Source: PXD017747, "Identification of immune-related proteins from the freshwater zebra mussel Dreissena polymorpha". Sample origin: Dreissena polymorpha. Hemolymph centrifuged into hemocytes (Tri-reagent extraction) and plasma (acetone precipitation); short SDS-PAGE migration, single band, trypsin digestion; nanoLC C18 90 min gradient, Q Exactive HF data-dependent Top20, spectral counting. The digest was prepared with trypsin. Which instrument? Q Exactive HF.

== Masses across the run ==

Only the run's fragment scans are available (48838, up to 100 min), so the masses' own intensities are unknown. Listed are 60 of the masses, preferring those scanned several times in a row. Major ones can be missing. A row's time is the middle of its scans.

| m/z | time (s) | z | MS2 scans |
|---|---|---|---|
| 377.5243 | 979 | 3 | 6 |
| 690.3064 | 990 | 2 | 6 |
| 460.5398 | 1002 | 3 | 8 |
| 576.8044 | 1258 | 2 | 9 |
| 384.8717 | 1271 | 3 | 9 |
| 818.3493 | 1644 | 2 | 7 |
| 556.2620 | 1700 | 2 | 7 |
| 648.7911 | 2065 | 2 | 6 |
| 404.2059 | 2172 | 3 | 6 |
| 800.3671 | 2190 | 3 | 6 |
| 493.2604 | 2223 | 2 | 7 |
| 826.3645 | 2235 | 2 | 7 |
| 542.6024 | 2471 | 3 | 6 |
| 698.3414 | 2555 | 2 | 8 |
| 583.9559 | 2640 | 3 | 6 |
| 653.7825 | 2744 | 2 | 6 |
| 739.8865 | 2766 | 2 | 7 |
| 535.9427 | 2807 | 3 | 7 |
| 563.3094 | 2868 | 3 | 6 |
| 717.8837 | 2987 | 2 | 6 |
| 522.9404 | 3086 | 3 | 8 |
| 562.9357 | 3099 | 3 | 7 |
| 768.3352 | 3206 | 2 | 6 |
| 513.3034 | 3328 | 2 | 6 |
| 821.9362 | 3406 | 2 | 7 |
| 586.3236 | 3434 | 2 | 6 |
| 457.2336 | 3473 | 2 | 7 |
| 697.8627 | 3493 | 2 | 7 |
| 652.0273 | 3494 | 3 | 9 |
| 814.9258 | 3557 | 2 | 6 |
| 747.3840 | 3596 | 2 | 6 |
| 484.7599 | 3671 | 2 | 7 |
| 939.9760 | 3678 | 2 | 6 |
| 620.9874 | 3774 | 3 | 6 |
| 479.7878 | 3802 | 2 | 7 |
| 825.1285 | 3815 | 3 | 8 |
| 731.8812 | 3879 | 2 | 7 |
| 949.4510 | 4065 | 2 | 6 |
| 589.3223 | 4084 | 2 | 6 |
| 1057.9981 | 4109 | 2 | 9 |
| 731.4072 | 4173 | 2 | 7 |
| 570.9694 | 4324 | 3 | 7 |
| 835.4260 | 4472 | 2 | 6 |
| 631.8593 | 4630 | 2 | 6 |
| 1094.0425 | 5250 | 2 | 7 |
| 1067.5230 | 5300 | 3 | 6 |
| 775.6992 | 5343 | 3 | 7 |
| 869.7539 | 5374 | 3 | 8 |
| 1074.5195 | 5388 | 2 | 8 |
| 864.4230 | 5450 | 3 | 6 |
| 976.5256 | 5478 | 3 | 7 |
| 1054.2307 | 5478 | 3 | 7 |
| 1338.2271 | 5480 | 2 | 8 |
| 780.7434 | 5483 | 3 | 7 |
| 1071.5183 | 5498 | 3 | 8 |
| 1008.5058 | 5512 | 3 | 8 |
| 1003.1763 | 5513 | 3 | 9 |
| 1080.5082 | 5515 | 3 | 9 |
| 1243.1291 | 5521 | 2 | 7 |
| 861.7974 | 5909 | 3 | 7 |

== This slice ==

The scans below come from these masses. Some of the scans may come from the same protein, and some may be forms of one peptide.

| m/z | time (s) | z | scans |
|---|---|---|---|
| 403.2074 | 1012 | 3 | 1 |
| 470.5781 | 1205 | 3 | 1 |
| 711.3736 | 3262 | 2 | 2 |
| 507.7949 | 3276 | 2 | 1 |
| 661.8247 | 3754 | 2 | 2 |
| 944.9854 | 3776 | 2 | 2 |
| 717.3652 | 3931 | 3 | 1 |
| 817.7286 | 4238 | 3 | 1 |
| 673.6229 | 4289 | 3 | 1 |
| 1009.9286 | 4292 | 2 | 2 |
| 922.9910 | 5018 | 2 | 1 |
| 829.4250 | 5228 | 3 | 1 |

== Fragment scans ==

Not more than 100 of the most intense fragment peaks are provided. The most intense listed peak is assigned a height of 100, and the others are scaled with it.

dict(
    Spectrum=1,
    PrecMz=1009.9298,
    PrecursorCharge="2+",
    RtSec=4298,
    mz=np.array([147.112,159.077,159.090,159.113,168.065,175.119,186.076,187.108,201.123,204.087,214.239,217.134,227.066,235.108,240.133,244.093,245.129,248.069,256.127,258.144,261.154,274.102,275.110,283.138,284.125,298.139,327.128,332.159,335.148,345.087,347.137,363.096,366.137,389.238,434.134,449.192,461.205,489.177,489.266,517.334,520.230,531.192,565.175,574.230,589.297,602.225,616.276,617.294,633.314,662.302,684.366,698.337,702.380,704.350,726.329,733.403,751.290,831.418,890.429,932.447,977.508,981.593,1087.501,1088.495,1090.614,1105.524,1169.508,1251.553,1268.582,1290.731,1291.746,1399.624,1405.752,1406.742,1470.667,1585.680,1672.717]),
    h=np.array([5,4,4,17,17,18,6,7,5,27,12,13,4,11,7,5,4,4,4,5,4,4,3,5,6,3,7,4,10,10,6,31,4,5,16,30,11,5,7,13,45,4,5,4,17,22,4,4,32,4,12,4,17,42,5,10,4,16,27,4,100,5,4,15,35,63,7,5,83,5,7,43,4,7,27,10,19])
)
ID: SVC[Carbamidomethyl]SDAMYQSWALANC[Carbamidomethyl]R, 99%
From: Uncharacterized protein (DPMN_176533, A0A9D4EAB5)
Annotated peaks: 175.119 y1, 335.148 y2, 449.192 y3, 520.230 y4, 633.314 y5, 704.350 y6, 890.429 y7, 1105.524 y9, 1268.582 y10, 1399.624 y11, 1470.667 y12, 1585.680 y13, 1672.717 y14, 187.108 b2, 347.137 b3, 1087.501 y9-H2O, 1088.495 y9-NH3, 1251.553 y10-NH3, 531.192 b5-H2O, 602.225 b6-H2O, 159.113 a2, 248.069 int(C[Carbamidomethyl]S), 274.102 int(SDA), 345.087 int(C[Carbamidomethyl]SD-H2O), 363.096 int(C[Carbamidomethyl]SD), 434.134 int(C[Carbamidomethyl]SDA), 159.090 imm. W

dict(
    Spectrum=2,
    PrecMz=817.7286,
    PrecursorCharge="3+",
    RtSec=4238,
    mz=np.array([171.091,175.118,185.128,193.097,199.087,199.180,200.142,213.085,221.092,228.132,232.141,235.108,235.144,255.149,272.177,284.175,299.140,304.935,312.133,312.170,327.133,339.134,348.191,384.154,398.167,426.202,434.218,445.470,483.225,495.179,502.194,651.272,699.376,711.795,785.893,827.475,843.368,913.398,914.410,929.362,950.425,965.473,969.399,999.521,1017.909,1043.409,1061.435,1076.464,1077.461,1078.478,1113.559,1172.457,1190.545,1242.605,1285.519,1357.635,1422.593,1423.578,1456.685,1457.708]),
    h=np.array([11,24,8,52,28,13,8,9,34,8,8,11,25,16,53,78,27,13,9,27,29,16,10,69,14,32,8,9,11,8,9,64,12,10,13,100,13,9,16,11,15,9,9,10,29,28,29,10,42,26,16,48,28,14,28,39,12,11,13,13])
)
ID: GYYVYYAIVDENGDPIRGQEK picked at isotope +2, 90%
From: Fibronectin type-III domain-containing protein (DPMN_105112, A0A9D4HCR4)
Annotated peaks: 827.475 y7, 999.521 y9, 1113.559 y10, 1242.605 y11, 1357.635 y12, 1456.685 y13, 221.092 b2, 384.154 b3, 483.225 b4, 193.097 a2, 348.191 int(YAI), 398.167 int(YYA), 426.202 int(YYV)

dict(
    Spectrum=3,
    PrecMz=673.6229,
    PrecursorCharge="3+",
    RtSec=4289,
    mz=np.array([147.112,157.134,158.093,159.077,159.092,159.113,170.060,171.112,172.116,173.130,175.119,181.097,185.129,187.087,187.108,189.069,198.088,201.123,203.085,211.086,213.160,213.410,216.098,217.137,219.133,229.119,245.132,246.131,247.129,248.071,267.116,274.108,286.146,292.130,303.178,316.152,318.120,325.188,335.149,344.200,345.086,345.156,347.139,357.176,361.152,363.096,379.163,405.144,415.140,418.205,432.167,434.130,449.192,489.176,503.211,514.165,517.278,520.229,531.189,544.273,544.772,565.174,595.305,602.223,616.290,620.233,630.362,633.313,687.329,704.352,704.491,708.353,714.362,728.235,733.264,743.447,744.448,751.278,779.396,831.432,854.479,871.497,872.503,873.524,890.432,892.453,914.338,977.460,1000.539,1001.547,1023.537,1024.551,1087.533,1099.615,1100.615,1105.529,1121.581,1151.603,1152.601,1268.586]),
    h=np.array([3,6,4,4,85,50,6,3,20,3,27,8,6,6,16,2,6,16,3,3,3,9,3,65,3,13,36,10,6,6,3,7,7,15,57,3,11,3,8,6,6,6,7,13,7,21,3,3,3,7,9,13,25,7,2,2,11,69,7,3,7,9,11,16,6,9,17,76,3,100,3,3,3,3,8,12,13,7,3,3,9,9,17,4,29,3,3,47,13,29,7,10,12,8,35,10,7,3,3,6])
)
Same neutral mass as scan 1, in a different charge state and at about the same time. The peaks in common include that scan's y2, y3, y4, y5, y6, y7, y9 and y10.
ID: SVC[Carbamidomethyl]SDAMYQSWALANC[Carbamidomethyl]R, 99%
From: Uncharacterized protein (DPMN_176533, A0A9D4EAB5)
Annotated peaks: 175.119 y1, 335.149 y2, 449.192 y3, 520.229 y4, 633.313 y5, 704.352 y6, 890.432 y7, 977.460 y8, 1105.529 y9, 1268.586 y10, 187.108 b2, 347.139 b3, 620.233 b6, 751.278 b7, 914.338 b8, 158.093 y1-NH3, 318.120 y2-NH3, 432.167 y3-NH3, 616.290 y5-NH3, 687.329 y6-NH3, 531.189 b5-H2O, 602.223 b6-H2O, 733.264 b7-H2O, 159.113 a2, 157.134 int(AL-CO), 185.129 int(AL), 198.088 int(QS-H2O), 203.085 int(AM), 216.098 int(QS), 248.071 int(C[Carbamidomethyl]S), 292.130 int(YQ), 345.086 int(C[Carbamidomethyl]SD-H2O), 345.156 int(SWA), 361.152 int(YQS-H2O), 363.096 int(C[Carbamidomethyl]SD), 379.163 int(YQS), 405.144 int(SDAM), 159.092 imm. W

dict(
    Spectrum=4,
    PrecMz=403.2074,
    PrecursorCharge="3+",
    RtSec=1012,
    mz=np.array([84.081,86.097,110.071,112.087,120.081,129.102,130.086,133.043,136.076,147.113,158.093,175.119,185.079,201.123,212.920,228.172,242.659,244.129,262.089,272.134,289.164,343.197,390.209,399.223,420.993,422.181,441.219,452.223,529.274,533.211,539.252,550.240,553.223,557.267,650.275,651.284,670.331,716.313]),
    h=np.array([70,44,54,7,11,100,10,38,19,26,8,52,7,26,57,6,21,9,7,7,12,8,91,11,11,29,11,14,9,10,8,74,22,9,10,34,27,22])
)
ID: no confident match

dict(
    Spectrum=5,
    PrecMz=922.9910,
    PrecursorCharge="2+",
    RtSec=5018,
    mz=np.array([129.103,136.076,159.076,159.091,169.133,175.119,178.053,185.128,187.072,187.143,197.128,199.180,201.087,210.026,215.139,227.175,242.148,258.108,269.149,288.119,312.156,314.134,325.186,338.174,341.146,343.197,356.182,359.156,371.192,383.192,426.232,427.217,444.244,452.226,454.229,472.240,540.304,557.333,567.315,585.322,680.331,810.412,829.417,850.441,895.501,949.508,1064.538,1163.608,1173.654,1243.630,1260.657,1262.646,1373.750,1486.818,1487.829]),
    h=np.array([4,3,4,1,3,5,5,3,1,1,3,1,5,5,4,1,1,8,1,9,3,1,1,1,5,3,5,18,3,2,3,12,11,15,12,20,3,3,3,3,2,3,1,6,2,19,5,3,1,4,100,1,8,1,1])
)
ID: TGEALIPVDVGILDNYR, 99%
From: T-complex protein 1 subunit zeta (DPMN_011215, A0A9D4N4L4)
Annotated peaks: 175.119 y1, 452.226 y3, 680.331 y5, 850.441 y7, 949.508 y8, 1064.538 y9, 1163.608 y10, 1260.657 y11, 1373.750 y12, 1486.818 y13, 159.076 b2, 288.119 b3, 359.156 b4, 472.240 b5, 585.322 b6, 1243.630 y11-NH3, 341.146 b4-H2O, 454.229 b5-H2O, 567.315 b6-H2O, 444.244 a5, 557.333 a6, 169.133 int(PV-CO), 185.128 int(AL), 187.072 int(GE), 197.128 int(PV), 199.180 int(LI-CO), 201.087 int(EA), 227.175 int(LI), 258.108 int(GEA), 312.156 int(PVD), 371.192 int(GEAL), 136.076 imm. Y, 1487.829 y13+i

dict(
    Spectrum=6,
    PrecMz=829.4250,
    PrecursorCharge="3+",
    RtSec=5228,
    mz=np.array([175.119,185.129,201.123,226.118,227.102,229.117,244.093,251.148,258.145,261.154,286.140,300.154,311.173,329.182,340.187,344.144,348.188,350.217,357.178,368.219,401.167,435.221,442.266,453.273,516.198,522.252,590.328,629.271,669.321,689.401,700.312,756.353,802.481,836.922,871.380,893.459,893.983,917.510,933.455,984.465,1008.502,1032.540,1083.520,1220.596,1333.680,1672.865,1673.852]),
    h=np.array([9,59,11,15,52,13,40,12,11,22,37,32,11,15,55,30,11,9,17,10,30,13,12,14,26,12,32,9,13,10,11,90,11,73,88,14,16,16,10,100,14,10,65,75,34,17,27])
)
ID: unassigned

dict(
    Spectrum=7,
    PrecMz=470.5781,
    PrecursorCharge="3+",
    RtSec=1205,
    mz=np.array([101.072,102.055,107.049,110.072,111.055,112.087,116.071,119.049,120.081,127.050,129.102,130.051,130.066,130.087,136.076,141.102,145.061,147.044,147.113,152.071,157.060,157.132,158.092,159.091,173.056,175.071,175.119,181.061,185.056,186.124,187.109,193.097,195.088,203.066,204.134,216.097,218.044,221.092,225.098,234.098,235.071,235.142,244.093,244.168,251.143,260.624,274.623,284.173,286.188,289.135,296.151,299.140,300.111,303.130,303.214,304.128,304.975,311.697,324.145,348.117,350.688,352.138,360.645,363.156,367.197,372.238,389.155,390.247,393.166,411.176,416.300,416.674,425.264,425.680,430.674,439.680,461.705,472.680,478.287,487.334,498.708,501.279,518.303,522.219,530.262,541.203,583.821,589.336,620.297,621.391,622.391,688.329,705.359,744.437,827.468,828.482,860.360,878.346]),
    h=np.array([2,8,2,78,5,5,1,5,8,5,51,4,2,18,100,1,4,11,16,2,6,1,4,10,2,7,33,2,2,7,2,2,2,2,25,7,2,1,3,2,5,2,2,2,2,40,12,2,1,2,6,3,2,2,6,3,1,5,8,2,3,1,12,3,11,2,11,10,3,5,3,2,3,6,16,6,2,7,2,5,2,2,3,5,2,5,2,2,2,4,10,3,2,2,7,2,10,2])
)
ID: NEFKM[Oxidation]EQALKR, 90%
From: Uncharacterized protein (DPMN_096588, A0A9D4LA09)
Annotated peaks: 175.119 y1, 303.214 y2, 416.300 y3, 487.334 y4, 244.168 y4^2, 744.437 y6, 583.821 y9^2, 244.093 b2, 158.092 y1-NH3, 286.188 y2-NH3, 827.468 y7-CH4SO, 501.279 y8-H2O^2, 216.097 a2, 705.359 precursor^2, 101.072 imm. Q, 102.055 imm. E, 112.087 imm. R-NH3, 120.081 imm. F

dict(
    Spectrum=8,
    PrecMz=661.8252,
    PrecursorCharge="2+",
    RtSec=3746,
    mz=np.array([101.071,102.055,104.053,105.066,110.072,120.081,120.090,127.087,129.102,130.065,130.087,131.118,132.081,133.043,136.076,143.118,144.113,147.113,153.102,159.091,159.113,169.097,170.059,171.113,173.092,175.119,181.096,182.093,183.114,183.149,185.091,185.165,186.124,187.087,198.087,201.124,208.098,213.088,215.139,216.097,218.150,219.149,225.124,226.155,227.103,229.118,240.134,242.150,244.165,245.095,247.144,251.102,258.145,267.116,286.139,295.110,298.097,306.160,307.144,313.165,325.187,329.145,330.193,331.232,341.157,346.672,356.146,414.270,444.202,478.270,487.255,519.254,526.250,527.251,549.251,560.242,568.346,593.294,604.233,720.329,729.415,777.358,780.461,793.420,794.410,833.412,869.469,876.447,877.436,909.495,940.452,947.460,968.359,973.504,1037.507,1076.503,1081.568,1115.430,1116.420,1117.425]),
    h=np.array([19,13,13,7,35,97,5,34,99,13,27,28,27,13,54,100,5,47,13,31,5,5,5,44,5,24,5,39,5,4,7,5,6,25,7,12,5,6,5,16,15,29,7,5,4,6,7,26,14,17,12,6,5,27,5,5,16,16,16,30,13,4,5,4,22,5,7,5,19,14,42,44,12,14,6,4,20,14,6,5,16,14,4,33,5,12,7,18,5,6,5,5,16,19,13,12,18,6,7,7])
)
ID: GIDPM[Oxidation]SLDM[Oxidation]LAK, 90%
From: T-complex protein 1 subunit zeta (DPMN_011215, A0A9D4N4L4)
Annotated peaks: 147.113 y1, 218.150 y2, 331.232 y3, 478.270 y4, 593.294 y5, 793.420 y7, 940.452 y8, 1037.507 y9, 519.254 y9^2, 171.113 b2, 286.139 b3, 129.102 y1-H2O, 130.087 y1-NH3, 201.124 y2-NH3, 414.270 y4-CH4SO, 729.415 y7-CH4SO, 876.447 y8-CH4SO, 973.504 y9-CH4SO, 487.255 y9-CH4SO^2, 153.102 b2-H2O, 143.118 a2, 258.145 a3, 560.242 int(PM[Oxidation]SLD), 104.053 imm. M

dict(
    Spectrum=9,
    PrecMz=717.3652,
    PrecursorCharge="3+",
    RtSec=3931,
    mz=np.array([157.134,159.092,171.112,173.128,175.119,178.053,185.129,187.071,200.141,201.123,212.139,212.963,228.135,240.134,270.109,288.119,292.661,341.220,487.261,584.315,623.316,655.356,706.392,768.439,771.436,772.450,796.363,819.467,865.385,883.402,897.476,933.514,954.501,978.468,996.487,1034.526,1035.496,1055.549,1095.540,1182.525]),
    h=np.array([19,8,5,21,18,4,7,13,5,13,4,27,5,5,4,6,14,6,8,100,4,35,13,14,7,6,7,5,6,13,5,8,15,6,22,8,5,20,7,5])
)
ID: SLPSHTMEIVTGELAPGSAPR, 90%
From: Fibronectin type-III domain-containing protein (DPMN_105112, A0A9D4HCR4)
Annotated peaks: 175.119 y1, 487.261 y5, 584.315 y6, 292.661 y6^2, 655.356 y7, 768.439 y8, 897.476 y9, 954.501 y10, 1055.549 y11, 201.123 b2, 623.316 b6, 883.402 b8, 996.487 b9, 1095.540 b10, 865.385 b8-H2O, 978.468 b9-H2O, 173.128 a2, 157.134 int(LA-CO), 185.129 int(LA), 187.071 int(GE), 270.109 int(TGE-H2O), 288.119 int(TGE)

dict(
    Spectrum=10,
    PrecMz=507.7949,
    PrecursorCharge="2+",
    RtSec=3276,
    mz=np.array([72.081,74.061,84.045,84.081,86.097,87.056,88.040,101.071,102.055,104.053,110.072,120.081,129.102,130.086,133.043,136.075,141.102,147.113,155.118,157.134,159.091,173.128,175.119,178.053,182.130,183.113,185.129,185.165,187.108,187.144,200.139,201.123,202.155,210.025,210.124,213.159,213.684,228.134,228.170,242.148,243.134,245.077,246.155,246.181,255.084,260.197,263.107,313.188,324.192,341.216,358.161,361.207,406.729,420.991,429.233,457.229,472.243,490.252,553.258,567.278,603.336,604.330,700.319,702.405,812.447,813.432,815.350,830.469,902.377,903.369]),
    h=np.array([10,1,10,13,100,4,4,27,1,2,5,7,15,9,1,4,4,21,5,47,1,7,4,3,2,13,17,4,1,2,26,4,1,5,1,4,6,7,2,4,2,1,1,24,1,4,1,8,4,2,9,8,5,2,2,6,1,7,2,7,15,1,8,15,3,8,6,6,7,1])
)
ID: ALQVLEDVK, 99%
From: T-complex protein 1 subunit zeta (DPMN_011215, A0A9D4N4L4)
Annotated peaks: 147.113 y1, 246.181 y2, 361.207 y3, 490.252 y4, 603.336 y5, 702.405 y6, 830.469 y7, 185.129 b2, 313.188 b3, 129.102 y1-H2O, 130.086 y1-NH3, 228.170 y2-H2O, 472.243 y4-H2O, 812.447 y7-H2O, 813.432 y7-NH3, 406.729 y7-H2O^2, 157.134 a2, 185.165 int(VL-CO), 200.139 int(QV-CO), 213.159 int(VL), 228.134 int(QV), 242.148 int(LQ), 243.134 int(LE), 245.077 int(ED), 341.216 int(LQV), 358.161 int(LED), 457.229 int(VLED), 72.081 imm. V, 84.045 imm. E-H2O, 84.081 imm. K-NH3, 86.097 imm. L/I, 88.040 imm. D, 101.071 imm. Q, 102.055 imm. E

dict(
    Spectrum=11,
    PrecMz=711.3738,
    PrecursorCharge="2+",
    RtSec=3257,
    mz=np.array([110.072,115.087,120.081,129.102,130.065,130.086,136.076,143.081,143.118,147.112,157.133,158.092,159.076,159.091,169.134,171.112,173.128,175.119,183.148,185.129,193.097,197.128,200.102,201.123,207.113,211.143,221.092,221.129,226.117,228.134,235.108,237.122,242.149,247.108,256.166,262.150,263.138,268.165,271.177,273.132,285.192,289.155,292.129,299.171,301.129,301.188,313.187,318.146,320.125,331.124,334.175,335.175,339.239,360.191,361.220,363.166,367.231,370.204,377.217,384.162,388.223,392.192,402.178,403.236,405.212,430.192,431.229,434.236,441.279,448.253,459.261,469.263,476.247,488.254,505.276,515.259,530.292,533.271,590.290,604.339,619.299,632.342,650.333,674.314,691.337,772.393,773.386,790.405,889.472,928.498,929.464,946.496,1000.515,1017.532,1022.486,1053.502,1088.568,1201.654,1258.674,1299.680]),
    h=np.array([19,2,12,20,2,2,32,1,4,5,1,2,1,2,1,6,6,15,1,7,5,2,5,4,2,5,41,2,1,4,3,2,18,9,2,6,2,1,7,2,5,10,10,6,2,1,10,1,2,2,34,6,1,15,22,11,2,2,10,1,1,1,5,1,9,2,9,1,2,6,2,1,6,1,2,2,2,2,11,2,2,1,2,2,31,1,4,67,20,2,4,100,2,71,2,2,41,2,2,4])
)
ID: YGLAAGVVTNDVSR, 99%
From: aldehyde dehydrogenase (NAD(+)) (DPMN_103504, A0A9D4HA63)
Annotated peaks: 175.119 y1, 262.150 y2, 361.220 y3, 590.290 y5, 691.337 y6, 790.405 y7, 889.472 y8, 1017.532 y10, 1088.568 y11, 1201.654 y12, 1258.674 y13, 221.092 b2, 334.175 b3, 405.212 b4, 476.247 b5, 533.271 b6, 632.342 b7, 946.496 b10, 158.092 y1-NH3, 674.314 y6-NH3, 772.393 y7-H2O, 515.259 b6-H2O, 929.464 b10-NH3, 193.097 a2, 377.217 a4, 448.253 a5, 505.276 a6, 115.087 int(AA-CO), 143.081 int(AA), 143.118 int(GL-CO), 157.133 int(LA-CO), 171.112 int(GL), 173.128 int(VT-CO), 185.129 int(LA), 200.102 int(AAG), 201.123 int(VT), 228.134 int(AGV), 242.149 int(GLA), 256.166 int(LAA), 299.171 int(AAGV), 313.187 int(GLAA), 331.124 int(TND), 430.192 int(VTND), 136.076 imm. Y

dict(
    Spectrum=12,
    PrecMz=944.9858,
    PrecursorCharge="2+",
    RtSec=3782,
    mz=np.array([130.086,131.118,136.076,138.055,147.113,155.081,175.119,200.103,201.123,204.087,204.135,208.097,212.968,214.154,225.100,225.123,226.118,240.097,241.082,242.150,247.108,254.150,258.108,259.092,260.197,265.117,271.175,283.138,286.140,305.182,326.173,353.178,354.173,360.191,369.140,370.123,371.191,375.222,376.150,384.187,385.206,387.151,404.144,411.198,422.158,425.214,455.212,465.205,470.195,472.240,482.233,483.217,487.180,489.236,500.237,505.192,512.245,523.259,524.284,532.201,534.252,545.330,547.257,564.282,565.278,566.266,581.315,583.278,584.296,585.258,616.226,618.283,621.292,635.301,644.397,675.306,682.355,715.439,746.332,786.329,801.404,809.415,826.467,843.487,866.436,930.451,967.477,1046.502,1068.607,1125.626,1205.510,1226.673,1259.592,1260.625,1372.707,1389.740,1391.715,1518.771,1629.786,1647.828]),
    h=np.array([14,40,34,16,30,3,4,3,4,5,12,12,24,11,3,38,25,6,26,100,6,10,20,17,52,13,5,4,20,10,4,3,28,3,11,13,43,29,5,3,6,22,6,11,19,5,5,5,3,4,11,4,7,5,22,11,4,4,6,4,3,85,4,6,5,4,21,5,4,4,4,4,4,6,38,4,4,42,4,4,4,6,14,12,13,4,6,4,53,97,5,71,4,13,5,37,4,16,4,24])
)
ID: LQEEYTGPQQAVGLDIK, 99%
From: T-complex protein 1 subunit zeta (DPMN_011215, A0A9D4N4L4)
Annotated peaks: 147.113 y1, 260.197 y2, 375.222 y3, 545.330 y5, 644.397 y6, 715.439 y7, 843.487 y8, 1068.607 y10, 1125.626 y11, 1226.673 y12, 1389.740 y13, 1518.771 y14, 1647.828 y15, 242.150 b2, 371.191 b3, 500.237 b4, 1629.786 b15, 130.086 y1-NH3, 826.467 y8-NH3, 1372.707 y13-NH3, 225.123 b2-NH3, 353.178 b3-H2O, 746.332 b6-H2O, 214.154 a2, 472.240 a4, 155.081 int(GP), 200.103 int(QA), 226.118 int(PQ), 240.097 int(QE-H2O), 241.082 int(EE-H2O), 247.108 int(YT-H2O), 258.108 int(QE), 259.092 int(EE), 265.117 int(YT), 283.138 int(GPQ), 286.140 int(GLD), 369.140 int(QEE-H2O), 384.187 int(TGPQ), 385.206 int(VGLD), 387.151 int(QEE), 404.144 int(EEY-H2O), 411.198 int(GPQQ), 422.158 int(EEY), 425.214 int(PQQA), 524.284 int(PQQAV), 136.076 imm. Y

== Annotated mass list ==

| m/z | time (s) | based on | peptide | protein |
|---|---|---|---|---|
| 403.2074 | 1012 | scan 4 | not assigned | - |
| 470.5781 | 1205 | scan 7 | NEFKM[Oxidation]EQALKR | Uncharacterized protein (A0A9D4LA09) |
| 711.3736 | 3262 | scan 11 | YGLAAGVVTNDVSR | aldehyde dehydrogenase (NAD(+)) (A0A9D4HA63) |
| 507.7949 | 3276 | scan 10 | ALQVLEDVK | T-complex protein 1 subunit zeta (A0A9D4N4L4) |
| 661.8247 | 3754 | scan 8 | GIDPM[Oxidation]SLDM[Oxidation]LAK | T-complex protein 1 subunit zeta (A0A9D4N4L4) |
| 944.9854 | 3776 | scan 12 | LQEEYTGPQQAVGLDIK | T-complex protein 1 subunit zeta (A0A9D4N4L4) |
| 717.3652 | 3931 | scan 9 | SLPSHTMEIVTGELAPGSAPR | Fibronectin type-III domain-containing protein (A0A9D4HCR4) |
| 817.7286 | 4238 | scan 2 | GYYVYYAIVDENGDPIRGQEK picked at isotope +2 | Fibronectin type-III domain-containing protein (A0A9D4HCR4) |
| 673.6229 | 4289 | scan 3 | SVC[Carbamidomethyl]SDAMYQSWALANC[Carbamidomethyl]R | Uncharacterized protein (A0A9D4EAB5) |
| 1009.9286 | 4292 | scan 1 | SVC[Carbamidomethyl]SDAMYQSWALANC[Carbamidomethyl]R | Uncharacterized protein (A0A9D4EAB5) |
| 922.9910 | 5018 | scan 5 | TGEALIPVDVGILDNYR | T-complex protein 1 subunit zeta (A0A9D4N4L4) |
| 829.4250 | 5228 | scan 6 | not assigned | - |

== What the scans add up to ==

- Scans 2 and 9: 2 peptides of Fibronectin type-III domain-containing protein (DPMN_105112, A0A9D4HCR4). These scans cover residues 125-145 and 471-491 of its 736 residues.
- Scans 5, 8, 10 and 12: 4 peptides of T-complex protein 1 subunit zeta (DPMN_011215, A0A9D4N4L4). These scans cover residues 130-138, 296-307 and 466-499 of its 533 residues.